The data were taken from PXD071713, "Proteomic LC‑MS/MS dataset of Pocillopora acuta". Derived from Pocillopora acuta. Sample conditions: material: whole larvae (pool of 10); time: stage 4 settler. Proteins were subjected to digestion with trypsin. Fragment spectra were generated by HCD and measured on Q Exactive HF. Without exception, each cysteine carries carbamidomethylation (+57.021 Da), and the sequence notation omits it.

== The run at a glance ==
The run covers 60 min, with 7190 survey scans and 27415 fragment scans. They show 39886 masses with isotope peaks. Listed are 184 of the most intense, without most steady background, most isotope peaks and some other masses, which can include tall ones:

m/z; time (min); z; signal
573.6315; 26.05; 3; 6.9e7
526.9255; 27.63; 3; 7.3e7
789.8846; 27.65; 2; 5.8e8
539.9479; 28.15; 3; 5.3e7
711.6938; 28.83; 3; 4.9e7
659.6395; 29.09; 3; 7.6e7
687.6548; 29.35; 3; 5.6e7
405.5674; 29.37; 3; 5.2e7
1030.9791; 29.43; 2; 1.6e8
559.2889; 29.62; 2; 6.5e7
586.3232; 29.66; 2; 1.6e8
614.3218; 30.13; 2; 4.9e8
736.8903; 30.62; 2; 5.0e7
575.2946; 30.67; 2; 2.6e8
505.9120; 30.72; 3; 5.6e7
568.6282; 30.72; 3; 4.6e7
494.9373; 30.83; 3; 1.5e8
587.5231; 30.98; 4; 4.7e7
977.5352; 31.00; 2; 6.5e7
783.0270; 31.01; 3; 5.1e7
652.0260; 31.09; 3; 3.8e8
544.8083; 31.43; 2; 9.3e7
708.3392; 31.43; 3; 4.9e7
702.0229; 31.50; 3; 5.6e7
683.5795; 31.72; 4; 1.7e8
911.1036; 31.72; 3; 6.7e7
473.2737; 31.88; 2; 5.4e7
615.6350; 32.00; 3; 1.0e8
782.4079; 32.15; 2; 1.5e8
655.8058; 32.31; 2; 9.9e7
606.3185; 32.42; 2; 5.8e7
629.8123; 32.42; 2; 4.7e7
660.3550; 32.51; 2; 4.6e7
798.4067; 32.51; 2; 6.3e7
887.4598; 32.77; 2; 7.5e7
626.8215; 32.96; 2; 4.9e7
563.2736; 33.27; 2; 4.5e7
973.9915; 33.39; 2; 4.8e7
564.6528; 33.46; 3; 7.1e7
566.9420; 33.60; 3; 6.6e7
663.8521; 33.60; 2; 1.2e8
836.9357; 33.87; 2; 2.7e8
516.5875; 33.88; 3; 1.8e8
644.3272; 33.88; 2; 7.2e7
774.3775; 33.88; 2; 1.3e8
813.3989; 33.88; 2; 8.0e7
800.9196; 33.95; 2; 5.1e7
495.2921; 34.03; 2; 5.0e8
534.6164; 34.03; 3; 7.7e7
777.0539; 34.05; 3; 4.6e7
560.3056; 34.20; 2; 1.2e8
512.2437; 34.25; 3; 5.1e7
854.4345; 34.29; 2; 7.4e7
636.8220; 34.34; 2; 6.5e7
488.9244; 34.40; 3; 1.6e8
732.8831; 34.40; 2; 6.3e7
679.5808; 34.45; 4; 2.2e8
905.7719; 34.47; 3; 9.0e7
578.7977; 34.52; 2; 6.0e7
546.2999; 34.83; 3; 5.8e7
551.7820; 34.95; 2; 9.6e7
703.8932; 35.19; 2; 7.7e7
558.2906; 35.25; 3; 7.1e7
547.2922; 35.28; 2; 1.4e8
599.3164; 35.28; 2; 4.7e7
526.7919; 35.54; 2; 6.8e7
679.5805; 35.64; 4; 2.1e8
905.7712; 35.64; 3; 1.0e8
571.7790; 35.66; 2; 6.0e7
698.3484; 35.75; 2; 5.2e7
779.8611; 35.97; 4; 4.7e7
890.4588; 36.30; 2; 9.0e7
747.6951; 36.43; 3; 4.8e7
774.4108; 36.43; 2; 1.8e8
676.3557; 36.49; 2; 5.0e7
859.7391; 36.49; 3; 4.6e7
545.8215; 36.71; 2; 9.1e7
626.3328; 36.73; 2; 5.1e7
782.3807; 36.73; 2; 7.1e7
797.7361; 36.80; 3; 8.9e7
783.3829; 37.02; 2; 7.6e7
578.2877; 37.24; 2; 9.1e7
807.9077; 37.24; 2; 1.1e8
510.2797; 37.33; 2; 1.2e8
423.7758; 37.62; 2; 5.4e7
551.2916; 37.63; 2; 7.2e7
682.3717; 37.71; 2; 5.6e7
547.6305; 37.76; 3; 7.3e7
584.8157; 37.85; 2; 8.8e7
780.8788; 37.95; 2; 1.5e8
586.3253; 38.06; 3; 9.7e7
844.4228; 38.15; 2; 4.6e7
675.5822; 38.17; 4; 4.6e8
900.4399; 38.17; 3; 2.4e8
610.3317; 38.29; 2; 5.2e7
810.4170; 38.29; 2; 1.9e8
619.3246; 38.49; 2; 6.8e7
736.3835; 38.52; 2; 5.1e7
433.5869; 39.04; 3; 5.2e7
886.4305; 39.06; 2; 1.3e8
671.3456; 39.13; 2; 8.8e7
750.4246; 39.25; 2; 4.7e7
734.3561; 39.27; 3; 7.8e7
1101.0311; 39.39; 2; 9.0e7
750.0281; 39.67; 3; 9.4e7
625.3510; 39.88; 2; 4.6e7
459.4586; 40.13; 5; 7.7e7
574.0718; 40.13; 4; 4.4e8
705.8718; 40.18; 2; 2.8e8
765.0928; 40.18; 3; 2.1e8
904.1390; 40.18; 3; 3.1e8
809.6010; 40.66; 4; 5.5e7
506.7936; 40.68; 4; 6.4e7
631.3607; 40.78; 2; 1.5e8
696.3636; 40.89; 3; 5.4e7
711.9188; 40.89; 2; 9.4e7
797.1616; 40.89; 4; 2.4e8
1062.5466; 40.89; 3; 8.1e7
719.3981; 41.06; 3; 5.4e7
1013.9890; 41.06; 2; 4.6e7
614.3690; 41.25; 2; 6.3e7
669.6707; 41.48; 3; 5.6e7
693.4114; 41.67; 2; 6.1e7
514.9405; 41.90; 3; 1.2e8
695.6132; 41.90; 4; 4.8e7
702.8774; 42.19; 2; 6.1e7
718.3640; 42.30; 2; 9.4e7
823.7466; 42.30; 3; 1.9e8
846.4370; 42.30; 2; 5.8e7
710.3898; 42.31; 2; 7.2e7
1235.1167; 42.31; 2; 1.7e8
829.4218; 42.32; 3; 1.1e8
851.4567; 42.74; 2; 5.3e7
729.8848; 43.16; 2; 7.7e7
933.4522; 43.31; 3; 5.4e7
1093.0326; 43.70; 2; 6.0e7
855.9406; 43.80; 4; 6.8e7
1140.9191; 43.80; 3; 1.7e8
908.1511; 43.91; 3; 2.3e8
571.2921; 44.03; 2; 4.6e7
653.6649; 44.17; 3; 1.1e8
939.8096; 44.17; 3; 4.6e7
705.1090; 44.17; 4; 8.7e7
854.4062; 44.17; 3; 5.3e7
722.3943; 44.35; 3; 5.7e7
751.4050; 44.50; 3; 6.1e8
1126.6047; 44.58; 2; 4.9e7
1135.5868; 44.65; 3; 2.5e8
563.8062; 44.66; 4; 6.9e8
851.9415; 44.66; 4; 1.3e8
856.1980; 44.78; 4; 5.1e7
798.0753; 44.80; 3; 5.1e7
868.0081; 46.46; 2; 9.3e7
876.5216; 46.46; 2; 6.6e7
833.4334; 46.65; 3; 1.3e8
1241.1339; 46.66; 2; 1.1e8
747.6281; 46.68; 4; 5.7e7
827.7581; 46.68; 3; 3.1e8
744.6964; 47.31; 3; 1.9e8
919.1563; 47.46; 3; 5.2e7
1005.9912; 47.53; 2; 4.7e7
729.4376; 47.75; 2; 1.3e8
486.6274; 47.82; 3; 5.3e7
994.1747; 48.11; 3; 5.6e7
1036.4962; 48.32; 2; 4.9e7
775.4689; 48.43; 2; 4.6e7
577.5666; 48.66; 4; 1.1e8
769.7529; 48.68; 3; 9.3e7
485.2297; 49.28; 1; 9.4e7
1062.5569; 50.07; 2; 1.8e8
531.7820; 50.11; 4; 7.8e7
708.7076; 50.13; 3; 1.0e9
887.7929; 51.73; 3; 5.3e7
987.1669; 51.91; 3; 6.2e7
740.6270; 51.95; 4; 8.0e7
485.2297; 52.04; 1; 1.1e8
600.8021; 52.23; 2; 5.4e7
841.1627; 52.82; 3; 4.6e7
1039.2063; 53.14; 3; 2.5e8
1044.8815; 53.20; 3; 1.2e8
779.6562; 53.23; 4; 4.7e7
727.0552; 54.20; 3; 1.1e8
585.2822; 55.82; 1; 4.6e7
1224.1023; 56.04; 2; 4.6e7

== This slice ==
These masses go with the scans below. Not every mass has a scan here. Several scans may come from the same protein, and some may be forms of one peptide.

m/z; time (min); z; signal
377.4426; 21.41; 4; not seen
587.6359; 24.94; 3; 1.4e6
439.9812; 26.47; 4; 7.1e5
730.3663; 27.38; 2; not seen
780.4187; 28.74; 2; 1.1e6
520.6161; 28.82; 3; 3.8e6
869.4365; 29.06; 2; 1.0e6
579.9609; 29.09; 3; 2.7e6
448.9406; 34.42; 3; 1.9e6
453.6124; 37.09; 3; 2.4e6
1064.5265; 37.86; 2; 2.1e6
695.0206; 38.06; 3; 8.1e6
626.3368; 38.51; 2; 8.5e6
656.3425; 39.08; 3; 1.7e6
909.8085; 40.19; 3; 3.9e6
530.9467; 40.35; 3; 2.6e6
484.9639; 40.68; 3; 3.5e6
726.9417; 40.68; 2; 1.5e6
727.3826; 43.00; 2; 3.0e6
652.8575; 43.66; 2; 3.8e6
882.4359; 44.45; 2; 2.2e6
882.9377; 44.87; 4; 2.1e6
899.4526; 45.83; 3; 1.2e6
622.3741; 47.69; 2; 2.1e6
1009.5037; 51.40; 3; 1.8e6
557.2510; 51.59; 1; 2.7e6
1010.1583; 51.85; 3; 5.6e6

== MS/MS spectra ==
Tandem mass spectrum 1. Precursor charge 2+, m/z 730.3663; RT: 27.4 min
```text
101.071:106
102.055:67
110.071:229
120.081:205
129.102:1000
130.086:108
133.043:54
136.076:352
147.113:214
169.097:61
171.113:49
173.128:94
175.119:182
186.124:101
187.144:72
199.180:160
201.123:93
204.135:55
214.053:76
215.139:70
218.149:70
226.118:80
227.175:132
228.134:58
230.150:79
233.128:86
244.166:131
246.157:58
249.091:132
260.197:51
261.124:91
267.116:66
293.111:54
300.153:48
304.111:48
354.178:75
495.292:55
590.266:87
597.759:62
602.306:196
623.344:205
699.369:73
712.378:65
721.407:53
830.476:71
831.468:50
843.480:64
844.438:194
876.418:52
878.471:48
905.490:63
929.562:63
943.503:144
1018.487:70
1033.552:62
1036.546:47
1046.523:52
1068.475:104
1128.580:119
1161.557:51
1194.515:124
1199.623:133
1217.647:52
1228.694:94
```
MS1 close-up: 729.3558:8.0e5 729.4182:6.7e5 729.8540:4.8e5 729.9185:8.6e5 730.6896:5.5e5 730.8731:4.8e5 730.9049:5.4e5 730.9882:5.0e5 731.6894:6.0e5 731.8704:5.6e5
Leading candidate: YPAGQVIEPGCIR
Probability: 90%
Source protein: J domain-containing protein (pdam_00002568, A0A3M6TS14, Pocillopora damicornis)
Fragment ions: imm(Y) 136.076, y5 602.306, y7 844.438, y1 175.119, y8 943.503, y11 1199.623, y10 1128.580, imm(Q) 101.071, b2 261.124, a2 233.128, int. PAG 226.118, int. PAGQ 354.178, imm(E) 102.055, imm(C(cam)) 133.043

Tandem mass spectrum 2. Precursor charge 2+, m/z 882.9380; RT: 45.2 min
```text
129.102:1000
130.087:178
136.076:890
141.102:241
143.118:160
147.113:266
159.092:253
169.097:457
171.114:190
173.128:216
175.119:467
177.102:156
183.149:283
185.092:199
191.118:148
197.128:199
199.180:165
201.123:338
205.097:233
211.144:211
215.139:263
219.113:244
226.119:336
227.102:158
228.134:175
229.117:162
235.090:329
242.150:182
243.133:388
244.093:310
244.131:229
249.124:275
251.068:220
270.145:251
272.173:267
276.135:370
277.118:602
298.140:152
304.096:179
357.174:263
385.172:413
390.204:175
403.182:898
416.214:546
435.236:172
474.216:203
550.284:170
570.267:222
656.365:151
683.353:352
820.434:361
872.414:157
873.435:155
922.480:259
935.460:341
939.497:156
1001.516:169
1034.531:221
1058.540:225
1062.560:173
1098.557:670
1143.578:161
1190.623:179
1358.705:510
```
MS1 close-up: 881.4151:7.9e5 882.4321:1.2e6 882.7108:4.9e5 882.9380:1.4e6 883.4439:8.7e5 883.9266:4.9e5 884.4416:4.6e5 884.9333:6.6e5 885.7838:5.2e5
Leading candidate: FEIEFPPNNFIPGDK as its M+1 isotope
Probability: 90%
Source protein: J domain-containing protein (pdam_00002568, A0A3M6TS14, Pocillopora damicornis)
Fragment ions: y1-H2O 129.102, y10 1098.557, b2 277.118, y4 416.214, a2 249.124, y1 147.113, y2-H2O 244.131, y1-NH3 130.087, b3 390.204, y9 1001.516, p-H2O++ 873.435

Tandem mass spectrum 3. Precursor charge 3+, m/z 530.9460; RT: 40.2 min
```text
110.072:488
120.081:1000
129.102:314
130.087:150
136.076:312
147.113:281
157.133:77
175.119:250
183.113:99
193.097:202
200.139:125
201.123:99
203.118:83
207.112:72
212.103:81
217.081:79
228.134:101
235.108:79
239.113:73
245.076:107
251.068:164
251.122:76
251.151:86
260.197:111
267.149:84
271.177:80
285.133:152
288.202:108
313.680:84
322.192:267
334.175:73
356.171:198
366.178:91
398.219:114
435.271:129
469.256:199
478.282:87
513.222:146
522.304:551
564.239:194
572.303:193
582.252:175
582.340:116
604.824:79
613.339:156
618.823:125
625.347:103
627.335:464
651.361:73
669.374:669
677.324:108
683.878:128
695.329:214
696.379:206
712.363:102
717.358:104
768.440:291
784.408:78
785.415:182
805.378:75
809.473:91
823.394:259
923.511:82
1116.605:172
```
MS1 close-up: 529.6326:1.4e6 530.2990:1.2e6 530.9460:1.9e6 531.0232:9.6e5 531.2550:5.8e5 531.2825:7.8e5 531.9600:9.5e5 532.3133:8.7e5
Leading candidate: EVHTDLQVFSFIR
Probability: 99%
Source protein: Glycosyl hydrolase family 13 catalytic domain-containing protein (PMEA_00019214, A0AAU9X877, Pocillopora meandrina)
Fragment ions: imm(F) 120.081, y5 669.374, y4 522.304, imm(H) 110.072, y6 768.440, b7 823.394, y1 175.119, b6 695.329, b5-H2O 564.239, b5 582.252, y3 435.271, int. QV-CO 200.139, y2 288.202, b6-H2O 677.324, int. QV 228.134, a2 201.123, b3 366.178, y2-NH3 271.177, int. TD 217.081, y10-NH3++ 604.824, int. FS 235.108, b7-H2O 805.378, y5-H2O 651.361, int. HT 239.113, int. VFS 334.175, int. FS-CO 207.112

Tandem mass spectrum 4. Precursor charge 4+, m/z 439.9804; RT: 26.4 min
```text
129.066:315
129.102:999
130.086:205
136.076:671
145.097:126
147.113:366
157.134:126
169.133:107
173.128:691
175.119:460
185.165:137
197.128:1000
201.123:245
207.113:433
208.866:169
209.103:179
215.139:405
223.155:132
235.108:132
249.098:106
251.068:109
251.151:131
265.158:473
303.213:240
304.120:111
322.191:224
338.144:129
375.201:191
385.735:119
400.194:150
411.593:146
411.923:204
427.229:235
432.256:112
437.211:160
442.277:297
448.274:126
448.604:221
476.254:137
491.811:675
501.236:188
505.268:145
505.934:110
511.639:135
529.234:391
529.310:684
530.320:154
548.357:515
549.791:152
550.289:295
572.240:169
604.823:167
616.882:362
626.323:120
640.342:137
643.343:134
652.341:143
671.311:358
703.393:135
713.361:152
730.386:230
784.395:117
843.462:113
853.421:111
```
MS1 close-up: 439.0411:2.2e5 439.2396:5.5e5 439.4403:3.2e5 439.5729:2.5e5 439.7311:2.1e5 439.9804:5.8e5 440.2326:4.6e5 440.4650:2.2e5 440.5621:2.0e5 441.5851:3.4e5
Leading candidate: EISFAHEVLSNPEKR as its M+1 isotope
Probability: 99%
Source protein: J domain-containing protein (pdam_00002568, A0A3M6TS14, Pocillopora damicornis)
Fragment ions: y4 529.310, y4++ 265.158, y1 175.119, a2 215.139, y2 303.213, y11+++ 427.229, y6 730.386, y10++ 604.823, int. AHEV 437.211, y6-NH3 713.361, y13+++ 505.268, y12+++ 476.254, y11++ 640.342, y5 643.343, int. AHE 338.144, y5-NH3 626.323, y7 843.462, y3 432.256

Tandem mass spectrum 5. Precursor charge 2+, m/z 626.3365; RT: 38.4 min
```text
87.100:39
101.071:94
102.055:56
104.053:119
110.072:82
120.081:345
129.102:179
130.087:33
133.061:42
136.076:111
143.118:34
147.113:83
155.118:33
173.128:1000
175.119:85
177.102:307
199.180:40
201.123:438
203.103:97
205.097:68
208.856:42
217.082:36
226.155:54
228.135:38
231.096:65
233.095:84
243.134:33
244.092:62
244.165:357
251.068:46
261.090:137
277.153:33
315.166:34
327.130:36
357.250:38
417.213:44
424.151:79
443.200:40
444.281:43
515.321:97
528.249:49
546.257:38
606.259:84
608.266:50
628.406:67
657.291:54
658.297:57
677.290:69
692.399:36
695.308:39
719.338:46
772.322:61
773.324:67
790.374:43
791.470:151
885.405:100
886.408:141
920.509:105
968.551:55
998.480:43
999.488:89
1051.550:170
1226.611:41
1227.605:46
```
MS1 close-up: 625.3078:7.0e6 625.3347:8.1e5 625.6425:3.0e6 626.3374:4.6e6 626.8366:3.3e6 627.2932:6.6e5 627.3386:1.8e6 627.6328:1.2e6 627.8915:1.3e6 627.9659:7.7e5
Leading candidate: TVMEYLASIPK
Probability: 99%
Source protein: Glycosyl hydrolase family 13 catalytic domain-containing protein (PMEA_00019214, A0AAU9X877, Pocillopora meandrina)
Fragment ions: a2 173.128, b2 201.123, y2 244.165, y1-H2O 129.102, y9 1051.550, y7 791.470, int. ME 261.090, imm(M) 104.053, imm(Y) 136.076, y8 920.509, y5 515.321, int. ME-CO 233.095, b5-H2O 606.259, y1 147.113, int. MEY 424.151, y6 628.406, imm(E) 102.055, y2-H2O 226.155, b6-H2O 719.338, b7-H2O 790.374, y4 444.281, b4-H2O 443.200, y3 357.250, y1-NH3 130.087, int. YL 277.153
Probable co-eluting peptide: GFDQTVNLILDESHER [z=3] - y1 175.119, b2 205.097, y4 528.249, y5 657.291, y6 772.322, y7 885.405

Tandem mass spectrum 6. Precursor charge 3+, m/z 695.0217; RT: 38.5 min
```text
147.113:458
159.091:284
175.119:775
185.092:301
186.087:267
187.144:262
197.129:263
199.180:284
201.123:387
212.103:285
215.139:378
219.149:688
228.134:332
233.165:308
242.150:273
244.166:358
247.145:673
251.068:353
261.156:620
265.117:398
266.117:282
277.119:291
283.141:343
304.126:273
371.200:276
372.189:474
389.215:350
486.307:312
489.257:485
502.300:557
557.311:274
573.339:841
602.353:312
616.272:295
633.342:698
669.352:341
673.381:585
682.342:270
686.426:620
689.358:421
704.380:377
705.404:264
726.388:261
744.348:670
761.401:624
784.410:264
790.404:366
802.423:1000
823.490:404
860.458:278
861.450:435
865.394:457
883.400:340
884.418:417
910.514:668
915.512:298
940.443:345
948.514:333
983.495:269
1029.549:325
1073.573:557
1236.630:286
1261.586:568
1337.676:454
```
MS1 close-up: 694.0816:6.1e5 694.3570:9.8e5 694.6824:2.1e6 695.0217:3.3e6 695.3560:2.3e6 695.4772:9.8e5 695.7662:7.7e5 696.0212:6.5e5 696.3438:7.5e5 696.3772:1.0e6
Leading candidate: QTAANFLTYYSHISPTIR
Probability: 99%
Source protein: RRM domain-containing protein (pdam_00012966, A0A3M6TRY4, Pocillopora damicornis)
Fragment ions: y5 573.339, y1 175.119, y8 910.514, y6 686.426, y9 1073.573, b4 372.189, y11 1337.676, p-NH3+++ 689.358, y7 823.490, y13-H2O++ 790.404, b3-H2O 283.141, y11++ 669.352, y4 486.307, b6-NH3 616.272, y10 1236.630, b2-H2O 212.103

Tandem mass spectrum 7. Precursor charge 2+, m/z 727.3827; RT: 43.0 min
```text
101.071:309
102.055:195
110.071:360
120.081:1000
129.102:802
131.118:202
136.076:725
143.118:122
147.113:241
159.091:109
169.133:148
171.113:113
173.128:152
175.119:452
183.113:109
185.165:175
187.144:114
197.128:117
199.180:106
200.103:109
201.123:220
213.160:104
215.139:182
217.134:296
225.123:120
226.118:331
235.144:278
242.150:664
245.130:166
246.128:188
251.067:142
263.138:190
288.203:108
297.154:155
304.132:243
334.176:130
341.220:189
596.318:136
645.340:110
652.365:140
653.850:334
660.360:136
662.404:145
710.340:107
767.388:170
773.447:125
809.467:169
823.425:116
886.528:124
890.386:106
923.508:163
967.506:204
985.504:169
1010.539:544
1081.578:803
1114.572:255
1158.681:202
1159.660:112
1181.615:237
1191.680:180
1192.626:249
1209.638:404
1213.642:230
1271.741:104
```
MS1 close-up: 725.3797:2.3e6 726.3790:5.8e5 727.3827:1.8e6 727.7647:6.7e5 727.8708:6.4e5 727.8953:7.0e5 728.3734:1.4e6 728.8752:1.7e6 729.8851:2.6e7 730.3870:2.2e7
Leading candidate: FPQASNFNFLLR
Probability: 99%
Source protein: Spermatogenesis-associated protein 20-like TRX domain-containing protein (pdam_00013844, A0A3M6UWR9, Pocillopora damicornis)
Fragment ions: imm(F) 120.081, y9 1081.578, y8 1010.539, y1 175.119, y10 1209.638, y11++ 653.850, imm(Q) 101.071, a2 217.134, y6 809.467, b2 245.130, y7 923.508, int. PQA 297.154, y5 662.404, y10-H2O++ 596.318, y11-NH3++ 645.340, y2 288.203

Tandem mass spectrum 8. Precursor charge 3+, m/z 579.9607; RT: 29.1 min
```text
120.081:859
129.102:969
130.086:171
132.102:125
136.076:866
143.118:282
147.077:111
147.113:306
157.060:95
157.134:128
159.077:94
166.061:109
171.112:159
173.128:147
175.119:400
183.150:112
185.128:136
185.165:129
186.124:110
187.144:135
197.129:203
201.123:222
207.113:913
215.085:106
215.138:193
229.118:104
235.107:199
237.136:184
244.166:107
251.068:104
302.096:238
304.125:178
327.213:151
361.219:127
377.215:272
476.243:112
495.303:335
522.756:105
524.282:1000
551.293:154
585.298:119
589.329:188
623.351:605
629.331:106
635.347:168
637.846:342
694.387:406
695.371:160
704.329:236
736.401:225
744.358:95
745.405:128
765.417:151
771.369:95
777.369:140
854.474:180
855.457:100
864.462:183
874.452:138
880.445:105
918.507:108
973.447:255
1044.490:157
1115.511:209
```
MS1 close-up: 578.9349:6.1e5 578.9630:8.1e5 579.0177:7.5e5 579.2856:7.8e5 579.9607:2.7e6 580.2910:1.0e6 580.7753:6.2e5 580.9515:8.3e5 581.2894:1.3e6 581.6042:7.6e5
Leading candidate: GLKLDEDSDAAVFTTR
Probability: 99%
Source protein: Uncharacterized protein (PMEA_00005962, A0AAU9WIG9, Pocillopora meandrina)
Fragment ions: y4 524.282, imm(F) 120.081, y5 623.351, y6 694.387, y1 175.119, a2 143.118, y3 377.215, b9 973.447, b11 1115.511, b2 171.112, b10 1044.490, y7 765.417, y8 880.445

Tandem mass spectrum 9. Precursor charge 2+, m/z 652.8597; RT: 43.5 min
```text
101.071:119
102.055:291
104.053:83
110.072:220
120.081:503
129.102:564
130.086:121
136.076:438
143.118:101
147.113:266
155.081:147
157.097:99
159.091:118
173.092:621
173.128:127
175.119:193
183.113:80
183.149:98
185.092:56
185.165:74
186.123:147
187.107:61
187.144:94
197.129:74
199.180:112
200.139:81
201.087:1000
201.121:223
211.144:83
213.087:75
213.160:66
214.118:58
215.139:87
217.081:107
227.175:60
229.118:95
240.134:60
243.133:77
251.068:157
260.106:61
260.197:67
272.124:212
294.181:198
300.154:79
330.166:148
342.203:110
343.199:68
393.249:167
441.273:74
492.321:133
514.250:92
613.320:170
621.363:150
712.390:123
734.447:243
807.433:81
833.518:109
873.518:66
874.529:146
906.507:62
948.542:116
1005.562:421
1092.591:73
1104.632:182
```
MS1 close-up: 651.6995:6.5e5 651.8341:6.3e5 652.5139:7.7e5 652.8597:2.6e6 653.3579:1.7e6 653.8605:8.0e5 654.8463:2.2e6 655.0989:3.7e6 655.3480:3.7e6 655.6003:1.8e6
Leading candidate: AEVGDVIEVVFK
Probability: 99%
Source protein: Uncharacterized protein (PMEA_00005962, A0AAU9WIG9, Pocillopora meandrina)
Fragment ions: b2 201.087, a2 173.092, y1-H2O 129.102, imm(F) 120.081, y9 1005.562, imm(E) 102.055, y1 147.113, y6 734.447, int. VGD 272.124, y2 294.181, y10 1104.632, y3 393.249, y5 621.363, y4 492.321, y1-NH3 130.086, y8 948.542, int. VIE 342.203, y7 833.518, int. VG 157.097, int. EV 229.118, int. IE-CO 215.139, b3 300.154, int. IE 243.133, int. VIEV 441.273, int. VI-CO 185.165, int. VI 213.160

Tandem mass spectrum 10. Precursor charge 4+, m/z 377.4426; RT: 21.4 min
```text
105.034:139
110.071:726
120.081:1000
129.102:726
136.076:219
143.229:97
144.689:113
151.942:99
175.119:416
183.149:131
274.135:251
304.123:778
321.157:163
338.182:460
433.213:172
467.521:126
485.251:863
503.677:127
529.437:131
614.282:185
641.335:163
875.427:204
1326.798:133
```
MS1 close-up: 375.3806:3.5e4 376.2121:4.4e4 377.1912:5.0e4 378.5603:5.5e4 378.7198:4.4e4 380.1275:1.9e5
Leading candidate: KFSMHPHGVFYR as its M+1 isotope
Probability: 90%
Source protein: Uncharacterized protein (PMEA_00005962, A0AAU9WIG9, Pocillopora meandrina)
Fragment ions: imm(F) 120.081, y3 485.251, imm(H) 110.071, y2 338.182, y1 175.119, imm(Y) 136.076, b5-NH3 614.282, b7++ 433.213, y5 641.335, y2-NH3 321.157

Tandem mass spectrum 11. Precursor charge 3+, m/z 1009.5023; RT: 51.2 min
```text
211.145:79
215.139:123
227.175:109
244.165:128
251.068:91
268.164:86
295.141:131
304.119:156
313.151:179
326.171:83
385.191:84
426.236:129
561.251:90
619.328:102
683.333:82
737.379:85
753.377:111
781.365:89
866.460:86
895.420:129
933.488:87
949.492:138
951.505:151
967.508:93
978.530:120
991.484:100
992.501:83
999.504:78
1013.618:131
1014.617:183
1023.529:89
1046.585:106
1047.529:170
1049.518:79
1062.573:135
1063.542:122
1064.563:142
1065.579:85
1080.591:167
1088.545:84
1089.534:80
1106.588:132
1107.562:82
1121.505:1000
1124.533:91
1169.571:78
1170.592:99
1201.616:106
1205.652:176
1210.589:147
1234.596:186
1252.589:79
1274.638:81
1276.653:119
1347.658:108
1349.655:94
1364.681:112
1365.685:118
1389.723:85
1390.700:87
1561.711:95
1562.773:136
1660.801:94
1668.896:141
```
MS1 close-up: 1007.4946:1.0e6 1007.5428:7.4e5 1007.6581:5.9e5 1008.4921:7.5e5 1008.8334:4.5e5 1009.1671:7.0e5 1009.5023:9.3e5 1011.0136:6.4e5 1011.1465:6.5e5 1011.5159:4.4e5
Leading candidate: HAM(+15.99)NVLALTLPGMVSTYYGEEIGMLNGK as its M+1 isotope
Probability: 85%
Source protein: Glycosyl hydrolase family 13 catalytic domain-containing protein (PMEA_00019214, A0AAU9X877, Pocillopora meandrina)
Fragment ions: y10 1047.529, b10 1080.591, y11 1210.589, b9-H2O 949.492, b10-H2O 1062.573, b7 753.377, y6 619.328, y14 1561.711, y15 1660.801, b9 967.508, y14++ 781.365, b8 866.460, int. PGMV 385.191

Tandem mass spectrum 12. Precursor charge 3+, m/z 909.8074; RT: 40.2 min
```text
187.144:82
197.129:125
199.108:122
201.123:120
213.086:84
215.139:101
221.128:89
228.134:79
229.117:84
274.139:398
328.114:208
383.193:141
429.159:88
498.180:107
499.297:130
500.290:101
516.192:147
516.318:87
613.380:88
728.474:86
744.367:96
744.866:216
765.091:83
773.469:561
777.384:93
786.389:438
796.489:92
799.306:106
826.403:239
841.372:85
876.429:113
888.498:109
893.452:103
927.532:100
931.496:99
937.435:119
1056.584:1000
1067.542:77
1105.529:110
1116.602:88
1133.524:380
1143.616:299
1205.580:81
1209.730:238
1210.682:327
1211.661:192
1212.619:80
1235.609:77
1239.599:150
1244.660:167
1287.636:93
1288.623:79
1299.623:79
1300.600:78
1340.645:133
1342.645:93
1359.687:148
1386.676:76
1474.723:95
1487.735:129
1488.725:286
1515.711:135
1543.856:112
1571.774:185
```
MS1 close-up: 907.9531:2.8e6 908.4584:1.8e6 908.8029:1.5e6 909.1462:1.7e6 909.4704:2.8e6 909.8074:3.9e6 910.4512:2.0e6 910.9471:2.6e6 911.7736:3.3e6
Leading candidate: ITFRGEGDQEPGVEPGDVILVLQQK as its M+3 isotope
Probability: 85%
Source protein: J domain-containing protein (pdam_00002568, A0A3M6TS14, Pocillopora damicornis)
Fragment ions: b10 1133.524, b16-H2O++ 826.403, y11 1209.730, b14 1515.711, y4-NH3 499.297, b2-H2O 197.129, b8 876.429, a10 1105.529, b2 215.139, b7-NH3 744.367, y4 516.318, y6 728.474, a2 187.144, b13 1386.676

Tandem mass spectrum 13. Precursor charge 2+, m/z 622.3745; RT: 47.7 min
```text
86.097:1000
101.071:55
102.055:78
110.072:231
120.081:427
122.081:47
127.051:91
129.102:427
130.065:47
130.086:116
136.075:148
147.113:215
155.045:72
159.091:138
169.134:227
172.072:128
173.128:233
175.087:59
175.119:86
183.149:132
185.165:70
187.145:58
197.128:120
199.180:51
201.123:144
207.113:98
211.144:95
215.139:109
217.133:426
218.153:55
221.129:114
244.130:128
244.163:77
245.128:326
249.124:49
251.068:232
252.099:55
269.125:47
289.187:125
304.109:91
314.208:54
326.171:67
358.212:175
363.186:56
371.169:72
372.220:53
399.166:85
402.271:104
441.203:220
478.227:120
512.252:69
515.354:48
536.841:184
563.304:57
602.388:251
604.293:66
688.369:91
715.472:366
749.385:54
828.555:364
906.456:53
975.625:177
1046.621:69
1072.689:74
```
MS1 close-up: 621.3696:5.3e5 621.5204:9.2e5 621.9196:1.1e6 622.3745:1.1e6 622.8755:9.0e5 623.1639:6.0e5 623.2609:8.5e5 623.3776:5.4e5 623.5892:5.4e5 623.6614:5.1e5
Leading candidate: GNPFLLSILAAK
Probability: 99%
Source protein: Methionine--tRNA ligase, cytoplasmic (PMEA_00027608, A0AAU9XRG2, Pocillopora meandrina)
Fragment ions: imm(L/I) 86.097, imm(F) 120.081, y1-H2O 129.102, int. PF-CO 217.133, y7 715.472, y8 828.555, int. PF 245.128, y6 602.388, y1 147.113, y10++ 536.841, y9 975.625, int. PFL 358.212, y2-NH3 201.123, b2 172.072, y3 289.187, y1-NH3 130.086, y4 402.271, b4-NH3 399.166, b2-NH3 155.045, b5-NH3 512.252, b3-NH3 252.099, int. LLS 314.208, y5 515.354, b3 269.125

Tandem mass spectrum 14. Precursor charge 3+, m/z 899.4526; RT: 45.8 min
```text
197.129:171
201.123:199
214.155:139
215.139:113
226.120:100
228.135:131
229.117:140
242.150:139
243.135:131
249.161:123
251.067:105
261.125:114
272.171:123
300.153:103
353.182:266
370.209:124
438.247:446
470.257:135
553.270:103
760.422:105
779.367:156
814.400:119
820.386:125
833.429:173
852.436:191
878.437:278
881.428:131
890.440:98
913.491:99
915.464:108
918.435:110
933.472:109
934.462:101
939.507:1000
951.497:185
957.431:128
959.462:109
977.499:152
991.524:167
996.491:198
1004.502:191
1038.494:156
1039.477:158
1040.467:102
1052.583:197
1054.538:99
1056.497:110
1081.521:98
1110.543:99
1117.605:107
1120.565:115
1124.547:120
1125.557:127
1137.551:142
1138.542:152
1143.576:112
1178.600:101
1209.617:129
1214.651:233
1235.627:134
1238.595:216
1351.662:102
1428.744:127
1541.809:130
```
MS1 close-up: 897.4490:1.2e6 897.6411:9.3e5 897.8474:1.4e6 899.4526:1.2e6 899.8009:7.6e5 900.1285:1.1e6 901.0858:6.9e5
Leading candidate: QLQVSDDGNVVLDNFIPYLQPGHK
Probability: 90%
Source protein: Methionine--tRNA ligase, cytoplasmic (PMEA_00027608, A0AAU9XRG2, Pocillopora meandrina)
Fragment ions: y8 939.507, y4 438.247, b3-NH3 353.182, y9 1052.583, b10-NH3 1039.477, b10-H2O 1038.494, b11-NH3 1138.542, b11-H2O 1137.551, a2 214.155, b2 242.150, y8++ 470.257, y13 1541.809, b9 957.431, b3 370.209, b10 1056.497

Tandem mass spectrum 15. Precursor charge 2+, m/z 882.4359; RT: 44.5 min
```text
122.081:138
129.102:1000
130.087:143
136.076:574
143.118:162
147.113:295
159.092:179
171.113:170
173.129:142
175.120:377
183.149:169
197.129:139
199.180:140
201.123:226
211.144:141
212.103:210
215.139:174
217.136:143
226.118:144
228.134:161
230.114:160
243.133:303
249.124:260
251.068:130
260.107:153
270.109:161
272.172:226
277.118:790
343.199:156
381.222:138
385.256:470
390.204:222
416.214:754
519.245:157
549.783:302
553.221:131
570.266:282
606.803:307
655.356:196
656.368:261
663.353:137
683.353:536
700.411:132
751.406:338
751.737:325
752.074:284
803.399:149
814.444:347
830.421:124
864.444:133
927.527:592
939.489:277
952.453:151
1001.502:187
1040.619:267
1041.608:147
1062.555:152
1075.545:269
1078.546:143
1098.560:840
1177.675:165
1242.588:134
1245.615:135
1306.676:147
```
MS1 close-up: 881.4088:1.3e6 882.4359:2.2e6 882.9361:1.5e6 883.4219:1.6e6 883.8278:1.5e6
Leading candidate: FEIEFPPNNFIPGDK
Probability: 99%
Source protein: J domain-containing protein (pdam_00002568, A0A3M6TS14, Pocillopora damicornis)
Fragment ions: y1-H2O 129.102, y10 1098.560, b2 277.118, y4 416.214, int. PPNNFI 683.353, y10++ 549.783, y1 147.113, int. PPNNF 570.266, a2 249.124, b3 390.204, y9 1001.502, int. PGD 270.109, b4 519.245, y1-NH3 130.087, y11 1245.615

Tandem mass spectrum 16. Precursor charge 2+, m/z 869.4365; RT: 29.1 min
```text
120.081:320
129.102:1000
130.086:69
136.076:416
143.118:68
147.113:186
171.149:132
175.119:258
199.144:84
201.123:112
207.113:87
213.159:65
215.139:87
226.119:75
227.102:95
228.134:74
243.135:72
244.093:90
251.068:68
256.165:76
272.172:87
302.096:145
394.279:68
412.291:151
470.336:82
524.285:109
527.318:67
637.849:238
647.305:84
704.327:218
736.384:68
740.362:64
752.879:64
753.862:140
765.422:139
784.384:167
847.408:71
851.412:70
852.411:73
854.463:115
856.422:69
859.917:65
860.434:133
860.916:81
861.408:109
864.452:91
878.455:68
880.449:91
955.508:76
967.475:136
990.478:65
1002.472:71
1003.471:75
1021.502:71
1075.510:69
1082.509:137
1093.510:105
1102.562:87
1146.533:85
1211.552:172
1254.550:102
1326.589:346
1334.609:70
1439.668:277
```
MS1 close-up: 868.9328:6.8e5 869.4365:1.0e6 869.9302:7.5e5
The same neutral mass as scan 8, at another charge and at about the same time. Shared peaks include that scan's y1, y4, y7 and y8.
Leading candidate: GLKLDEDSDAAVFTTR
Probability: 99%
Source protein: Uncharacterized protein (PMEA_00005962, A0AAU9WIG9, Pocillopora meandrina)
Fragment ions: y12 1326.589, imm(F) 120.081, y13 1439.668, y1 175.119, y11 1211.552, y14++ 784.384, b4 412.291, y7 765.422, y10 1082.509, y9 967.475, p-H2O++ 860.434, y4 524.285, y8 880.449, p-NH3++ 860.916, a2 143.118, b4-H2O 394.279, b5 527.318

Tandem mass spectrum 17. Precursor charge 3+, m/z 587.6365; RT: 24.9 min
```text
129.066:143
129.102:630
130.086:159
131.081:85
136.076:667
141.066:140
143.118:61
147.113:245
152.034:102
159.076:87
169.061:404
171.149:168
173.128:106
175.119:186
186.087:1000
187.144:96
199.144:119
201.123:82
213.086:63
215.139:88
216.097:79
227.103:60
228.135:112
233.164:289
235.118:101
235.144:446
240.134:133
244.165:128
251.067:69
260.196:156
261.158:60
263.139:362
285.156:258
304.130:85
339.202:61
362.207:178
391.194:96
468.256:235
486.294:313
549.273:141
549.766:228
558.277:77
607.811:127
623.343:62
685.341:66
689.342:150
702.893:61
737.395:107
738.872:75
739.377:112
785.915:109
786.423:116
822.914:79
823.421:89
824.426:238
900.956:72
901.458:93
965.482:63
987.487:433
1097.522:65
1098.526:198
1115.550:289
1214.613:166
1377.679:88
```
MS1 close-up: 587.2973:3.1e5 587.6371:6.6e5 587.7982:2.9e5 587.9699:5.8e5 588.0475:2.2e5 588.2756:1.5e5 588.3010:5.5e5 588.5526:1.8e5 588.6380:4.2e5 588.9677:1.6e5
Leading candidate: GQVVYVQYSNHPELK
Probability: 99%
Source protein: RRM domain-containing protein (pdam_00012966, A0A3M6TRY4, Pocillopora damicornis)
Fragment ions: b2 186.087, imm(Y) 136.076, y1-H2O 129.102, int. VY-CO 235.144, y8 987.487, b2-NH3 169.061, int. VY 263.139, y4 486.294, y9 1115.550, b3 285.156, y1 147.113, y7 824.426, y9-NH3++ 549.766, y9-NH3 1098.526, int. VVY 362.207, int. VV-CO 171.149, y10 1214.613, y1-NH3 130.086, y2 260.196, y11++ 689.342, y9-H2O++ 549.273, y10++ 607.811, int. VV 199.144, y12++ M+1 739.377, int. QV 228.135, y6 737.395, int. HP 235.118, int. YVQ 391.194, y11 1377.679, y9++ 558.277, y12++ 738.872, int. PE 227.103

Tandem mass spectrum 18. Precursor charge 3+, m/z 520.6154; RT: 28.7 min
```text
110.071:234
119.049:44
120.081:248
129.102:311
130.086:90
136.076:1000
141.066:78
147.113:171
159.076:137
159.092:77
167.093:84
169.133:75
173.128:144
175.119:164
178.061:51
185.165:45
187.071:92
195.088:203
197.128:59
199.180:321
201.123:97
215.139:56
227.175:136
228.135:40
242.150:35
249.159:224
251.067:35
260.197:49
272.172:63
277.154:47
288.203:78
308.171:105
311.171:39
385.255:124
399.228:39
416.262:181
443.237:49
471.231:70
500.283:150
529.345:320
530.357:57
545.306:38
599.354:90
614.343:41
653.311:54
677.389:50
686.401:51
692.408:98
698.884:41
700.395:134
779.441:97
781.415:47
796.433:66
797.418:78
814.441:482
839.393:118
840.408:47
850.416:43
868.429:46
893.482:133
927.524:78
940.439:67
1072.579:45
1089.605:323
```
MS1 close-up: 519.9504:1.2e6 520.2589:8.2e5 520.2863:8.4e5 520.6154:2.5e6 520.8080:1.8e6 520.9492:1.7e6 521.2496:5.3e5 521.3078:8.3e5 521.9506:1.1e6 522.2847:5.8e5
Leading candidate: YLGHPVNSYLQIR
Probability: 99%
Source protein: procollagen-proline 4-dioxygenase (pdam_00017791, A0A3M6UNQ4, Pocillopora damicornis)
Fragment ions: imm(Y) 136.076, y9 1089.605, y4 529.345, imm(H) 110.071, a2 249.159, int. GH 195.088, y3 416.262, y1 175.119, y7 893.482, int. LGH 308.171, y5 692.408, y6 779.441, int. GH-CO 167.093, y2 288.203, int. PV-CO 169.133, b4 471.231, int. PV 197.128, a4 443.237, b2 277.154, b8 868.429, y9-NH3 1072.579, b8-H2O 850.416, y12++ 698.884, int. PVN 311.171, y9++ 545.306, int. LQ 242.150

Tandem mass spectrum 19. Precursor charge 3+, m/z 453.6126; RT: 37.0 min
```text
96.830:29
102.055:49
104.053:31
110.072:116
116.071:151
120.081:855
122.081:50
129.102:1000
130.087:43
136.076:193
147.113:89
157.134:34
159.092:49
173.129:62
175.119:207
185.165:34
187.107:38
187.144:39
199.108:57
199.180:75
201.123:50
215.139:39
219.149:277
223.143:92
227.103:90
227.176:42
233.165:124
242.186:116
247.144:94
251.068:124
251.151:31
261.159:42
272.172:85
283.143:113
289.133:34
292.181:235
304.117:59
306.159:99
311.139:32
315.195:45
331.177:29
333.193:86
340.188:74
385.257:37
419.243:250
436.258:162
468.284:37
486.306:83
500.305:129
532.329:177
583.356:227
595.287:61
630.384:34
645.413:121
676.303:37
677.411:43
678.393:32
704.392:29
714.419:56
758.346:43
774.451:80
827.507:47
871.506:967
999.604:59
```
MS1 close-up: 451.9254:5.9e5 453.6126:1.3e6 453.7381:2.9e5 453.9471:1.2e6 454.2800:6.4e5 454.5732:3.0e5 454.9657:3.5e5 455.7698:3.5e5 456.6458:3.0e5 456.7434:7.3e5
Leading candidate: VFLKPEIIIMR
Probability: 99%
Source protein: procollagen-proline 4-dioxygenase (pdam_00017791, A0A3M6UNQ4, Pocillopora damicornis)
Fragment ions: y7 871.506, imm(F) 120.081, a2 219.149, y3 419.243, y1 175.119, y4 532.329, y7++ 436.258, y8++ 500.305, int. FL-CO 233.165, y5 645.413, int. LK 242.186, y2 306.159, b2 247.144, int. PE 227.103, int. FLKP 486.306, y6 774.451, int. II-CO 199.180, int. PEI 340.188, y8 999.604, int. PE-CO 199.108, b6 714.419, imm(E) 102.055, b7 827.507, int. II 227.176, int. FL 261.159, int. LKPE 468.284, y2-NH3 289.133, y10++ 630.384, imm(M) 104.053

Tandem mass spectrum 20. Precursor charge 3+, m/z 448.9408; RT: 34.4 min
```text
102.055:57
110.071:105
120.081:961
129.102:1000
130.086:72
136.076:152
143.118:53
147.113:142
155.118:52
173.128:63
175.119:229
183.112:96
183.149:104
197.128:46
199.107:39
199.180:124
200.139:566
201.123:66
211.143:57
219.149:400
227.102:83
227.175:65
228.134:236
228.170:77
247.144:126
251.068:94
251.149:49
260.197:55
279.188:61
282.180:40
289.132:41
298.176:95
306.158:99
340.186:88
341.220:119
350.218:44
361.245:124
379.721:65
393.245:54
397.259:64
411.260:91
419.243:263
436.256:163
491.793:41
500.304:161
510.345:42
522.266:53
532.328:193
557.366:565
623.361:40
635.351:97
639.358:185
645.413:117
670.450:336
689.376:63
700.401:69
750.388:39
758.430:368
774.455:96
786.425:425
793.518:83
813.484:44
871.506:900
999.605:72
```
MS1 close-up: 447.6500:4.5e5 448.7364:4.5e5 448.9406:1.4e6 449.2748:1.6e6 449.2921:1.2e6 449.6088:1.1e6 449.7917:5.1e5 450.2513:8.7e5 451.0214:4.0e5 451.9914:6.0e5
Leading candidate: VFVKPEIIIMR
Probability: 99%
Source protein: a variant or close relative of procollagen-proline 4-dioxygenase (pdam_00017791, A0A3M6UNQ4, Pocillopora damicornis)
Fragment ions: imm(F) 120.081, y7 871.506, a2 219.149, y3 419.243, y1 175.119, y4 532.328, y7++ 436.256, y8++ 500.304, b2 247.144, y5 645.413, y2 306.158, y6 774.455, int. PEI 340.186, y8 999.605, b6 700.401, imm(E) 102.055, b7 813.484, y8-NH3++ 491.793, y2-NH3 289.132
Probable co-eluting peptide: NLLPVTLK [z=2] - y1 147.113, b2 228.134, y2 260.197, b3 341.220, y3 361.245, y5 557.366, y6 670.450

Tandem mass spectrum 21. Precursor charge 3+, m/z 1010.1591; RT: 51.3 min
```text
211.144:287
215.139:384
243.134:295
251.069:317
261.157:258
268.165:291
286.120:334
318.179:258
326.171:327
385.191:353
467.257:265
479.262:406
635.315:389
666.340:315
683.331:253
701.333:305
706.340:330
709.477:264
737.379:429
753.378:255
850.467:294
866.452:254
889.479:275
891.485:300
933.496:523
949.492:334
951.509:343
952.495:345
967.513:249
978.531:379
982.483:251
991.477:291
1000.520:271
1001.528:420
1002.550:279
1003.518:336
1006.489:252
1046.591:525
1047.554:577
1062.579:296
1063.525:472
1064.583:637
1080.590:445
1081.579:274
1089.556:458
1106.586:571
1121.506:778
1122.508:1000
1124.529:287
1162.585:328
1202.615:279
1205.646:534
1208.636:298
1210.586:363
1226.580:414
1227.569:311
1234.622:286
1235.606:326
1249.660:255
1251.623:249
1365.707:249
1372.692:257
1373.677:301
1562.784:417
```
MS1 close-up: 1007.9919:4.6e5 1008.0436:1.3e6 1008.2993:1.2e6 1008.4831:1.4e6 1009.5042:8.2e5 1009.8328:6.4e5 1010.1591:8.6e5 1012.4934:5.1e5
Leading candidate: HAMNVLALTLPGMVSTYYGEEIGM(+15.99)LNGK as its M+3 isotope
Probability: 90%
Source protein: Glycosyl hydrolase family 13 catalytic domain-containing protein (PMEA_00019214, A0AAU9X877, Pocillopora meandrina)
Fragment ions: b10 1064.583, b10-NH3 1047.554, b10-H2O 1046.591, b9-H2O 933.496, y10 1063.525, b7 737.379, y11 1226.580, y6 635.315, int. PGMV 385.191, b9 951.509, int. PGM 286.120, b6 666.340, b8 850.467, int. LPG 268.165, b9-H2O++ 467.257, y3 318.179, y9 1006.489

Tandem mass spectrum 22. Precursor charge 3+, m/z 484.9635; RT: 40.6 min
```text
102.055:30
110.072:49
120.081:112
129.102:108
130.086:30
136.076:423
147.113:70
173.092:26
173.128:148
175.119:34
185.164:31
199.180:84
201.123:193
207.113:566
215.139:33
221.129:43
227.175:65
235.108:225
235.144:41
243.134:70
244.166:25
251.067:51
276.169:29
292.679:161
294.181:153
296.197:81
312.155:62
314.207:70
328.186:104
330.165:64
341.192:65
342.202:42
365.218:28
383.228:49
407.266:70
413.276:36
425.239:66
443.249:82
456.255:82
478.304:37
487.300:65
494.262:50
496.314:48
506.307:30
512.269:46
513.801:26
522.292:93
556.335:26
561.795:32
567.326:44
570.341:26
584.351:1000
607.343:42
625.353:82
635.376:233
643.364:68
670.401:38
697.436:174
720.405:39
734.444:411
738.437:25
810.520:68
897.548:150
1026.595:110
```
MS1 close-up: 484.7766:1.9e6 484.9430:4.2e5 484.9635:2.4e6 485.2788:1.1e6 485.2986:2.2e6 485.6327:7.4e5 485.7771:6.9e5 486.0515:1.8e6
Leading candidate: ISLLESLLPSRPK
Probability: 99%
Source protein: J domain-containing protein (pdam_00002568, A0A3M6TS14, Pocillopora damicornis)
Fragment ions: y5 584.351, b2 201.123, y6 697.436, y5++ 292.679, y8 897.548, a2 173.128, y9 1026.595, y1-H2O 129.102, int. LL-CO 199.180, int. SLLE 443.249, b6-H2O 625.353, b3-H2O 296.197, b3 314.207, int. LE 243.134, y1 147.113, b6 643.364, y7 810.520, y4 487.300, int. LL 227.175, int. PSR 341.192, int. LES 330.165, int. LES-H2O 312.155, y5-NH3 567.326, y12++ 670.401, int. LE-CO 215.139, y1-NH3 130.086, imm(E) 102.055, y9++ 513.801, b5 556.335, y10++ 570.341, b7-H2O 738.437, y2 244.166

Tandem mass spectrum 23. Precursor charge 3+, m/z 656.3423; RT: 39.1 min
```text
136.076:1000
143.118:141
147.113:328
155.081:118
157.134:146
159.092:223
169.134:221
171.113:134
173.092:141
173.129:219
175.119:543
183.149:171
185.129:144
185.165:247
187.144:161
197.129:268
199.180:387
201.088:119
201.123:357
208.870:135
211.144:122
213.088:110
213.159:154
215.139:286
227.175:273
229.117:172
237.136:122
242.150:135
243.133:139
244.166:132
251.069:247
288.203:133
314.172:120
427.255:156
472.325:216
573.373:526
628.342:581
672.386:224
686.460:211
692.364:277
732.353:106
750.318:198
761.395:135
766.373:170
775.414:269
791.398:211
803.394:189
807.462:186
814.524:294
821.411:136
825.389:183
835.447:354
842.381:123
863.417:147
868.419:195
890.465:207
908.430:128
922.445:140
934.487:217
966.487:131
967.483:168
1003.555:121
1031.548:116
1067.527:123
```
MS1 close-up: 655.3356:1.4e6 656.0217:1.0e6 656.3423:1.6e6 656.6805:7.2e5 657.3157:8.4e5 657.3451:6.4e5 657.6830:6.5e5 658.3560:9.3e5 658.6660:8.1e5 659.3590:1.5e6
Leading candidate: EALSSKEDYEGAITALLR as its M+1 isotope
Probability: 90%
Source protein: procollagen-proline 4-dioxygenase (pdam_00017791, A0A3M6UNQ4, Pocillopora damicornis)
Fragment ions: imm(Y) 136.076, y1 175.119, y5 573.373, y8 814.524, y4 472.325, y6 686.460, a2 173.092, int. GAI 242.150, y2 288.203, b3 314.172, b2 201.088

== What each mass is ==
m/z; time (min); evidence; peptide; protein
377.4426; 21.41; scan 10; KFSMHPHGVFYR as its M+1 isotope; Uncharacterized protein (A0AAU9WIG9)
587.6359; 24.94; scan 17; GQVVYVQYSNHPELK; RRM domain-containing protein (A0A3M6TRY4)
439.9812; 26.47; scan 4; EISFAHEVLSNPEKR as its M+1 isotope; J domain-containing protein (A0A3M6TS14)
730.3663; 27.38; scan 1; YPAGQVIEPGCIR; J domain-containing protein (A0A3M6TS14)
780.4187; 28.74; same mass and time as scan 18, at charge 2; YLGHPVNSYLQIR; procollagen-proline 4-dioxygenase (A0A3M6UNQ4)
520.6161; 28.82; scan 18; YLGHPVNSYLQIR; procollagen-proline 4-dioxygenase (A0A3M6UNQ4)
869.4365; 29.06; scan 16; GLKLDEDSDAAVFTTR; Uncharacterized protein (A0AAU9WIG9)
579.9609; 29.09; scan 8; GLKLDEDSDAAVFTTR; Uncharacterized protein (A0AAU9WIG9)
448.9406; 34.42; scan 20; VFVKPEIIIMR; a variant or close relative of procollagen-proline 4-dioxygenase (A0A3M6UNQ4)
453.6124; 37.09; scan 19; VFLKPEIIIMR; procollagen-proline 4-dioxygenase (A0A3M6UNQ4)
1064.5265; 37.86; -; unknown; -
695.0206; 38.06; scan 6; QTAANFLTYYSHISPTIR; RRM domain-containing protein (A0A3M6TRY4)
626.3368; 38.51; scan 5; TVMEYLASIPK; Glycosyl hydrolase family 13 catalytic domain-containing protein (A0AAU9X877)
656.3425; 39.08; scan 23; EALSSKEDYEGAITALLR as its M+1 isotope; procollagen-proline 4-dioxygenase (A0A3M6UNQ4)
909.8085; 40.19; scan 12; ITFRGEGDQEPGVEPGDVILVLQQK as its M+3 isotope; J domain-containing protein (A0A3M6TS14)
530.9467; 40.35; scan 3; EVHTDLQVFSFIR; Glycosyl hydrolase family 13 catalytic domain-containing protein (A0AAU9X877)
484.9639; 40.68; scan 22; ISLLESLLPSRPK; J domain-containing protein (A0A3M6TS14)
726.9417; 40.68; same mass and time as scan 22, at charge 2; ISLLESLLPSRPK; J domain-containing protein (A0A3M6TS14)
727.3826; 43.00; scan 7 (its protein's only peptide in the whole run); FPQASNFNFLLR; Spermatogenesis-associated protein 20-like TRX domain-containing protein (A0A3M6UWR9) (rests on one peptide)
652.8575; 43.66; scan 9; AEVGDVIEVVFK; Uncharacterized protein (A0AAU9WIG9)
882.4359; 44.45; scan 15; FEIEFPPNNFIPGDK; J domain-containing protein (A0A3M6TS14)
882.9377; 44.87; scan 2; FEIEFPPNNFIPGDK as its M+1 isotope; J domain-containing protein (A0A3M6TS14)
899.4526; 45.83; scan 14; QLQVSDDGNVVLDNFIPYLQPGHK; Methionine--tRNA ligase, cytoplasmic (A0AAU9XRG2)
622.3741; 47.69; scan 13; GNPFLLSILAAK; Methionine--tRNA ligase, cytoplasmic (A0AAU9XRG2)
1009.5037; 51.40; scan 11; HAM(+15.99)NVLALTLPGMVSTYYGEEIGMLNGK as its M+1 isotope; Glycosyl hydrolase family 13 catalytic domain-containing protein (A0AAU9X877)
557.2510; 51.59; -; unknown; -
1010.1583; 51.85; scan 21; HAMNVLALTLPGMVSTYYGEEIGM(+15.99)LNGK as its M+3 isotope; Glycosyl hydrolase family 13 catalytic domain-containing protein (A0AAU9X877)

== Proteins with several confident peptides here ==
- Scans 1, 2, 4, 12, 15 and 22: 5 peptides of J domain-containing protein (pdam_00002568, A0A3M6TS14, Pocillopora damicornis). These scans cover residues 46-60, 172-196, 239-251 and 274-301 of its 758 residues.
- Scans 3, 5, 11 and 21: 3 peptides of Glycosyl hydrolase family 13 catalytic domain-containing protein (PMEA_00019214, A0AAU9X877, Pocillopora meandrina). These scans cover residues 375-385, 411-438 and 515-527 of its 596 residues.
- Scans 6 and 17: 2 peptides of RRM domain-containing protein (pdam_00012966, A0A3M6TRY4, Pocillopora damicornis). These scans cover residues 90-122 of its 522 residues.
- Scans 8, 9, 10 and 16: 3 peptides of Uncharacterized protein (PMEA_00005962, A0AAU9WIG9, Pocillopora meandrina). These scans cover residues 53-68, 126-137 and 463-474 of its 1084 residues.
- Scans 13 and 14: 2 peptides of Methionine--tRNA ligase, cytoplasmic (PMEA_00027608, A0AAU9XRG2, Pocillopora meandrina). These scans cover residues 44-55 and 836-859 of its 976 residues.
- Scans 18, 19, 20 and 23: 4 peptides of procollagen-proline 4-dioxygenase (pdam_00017791, A0A3M6UNQ4, Pocillopora damicornis) or of its close relatives.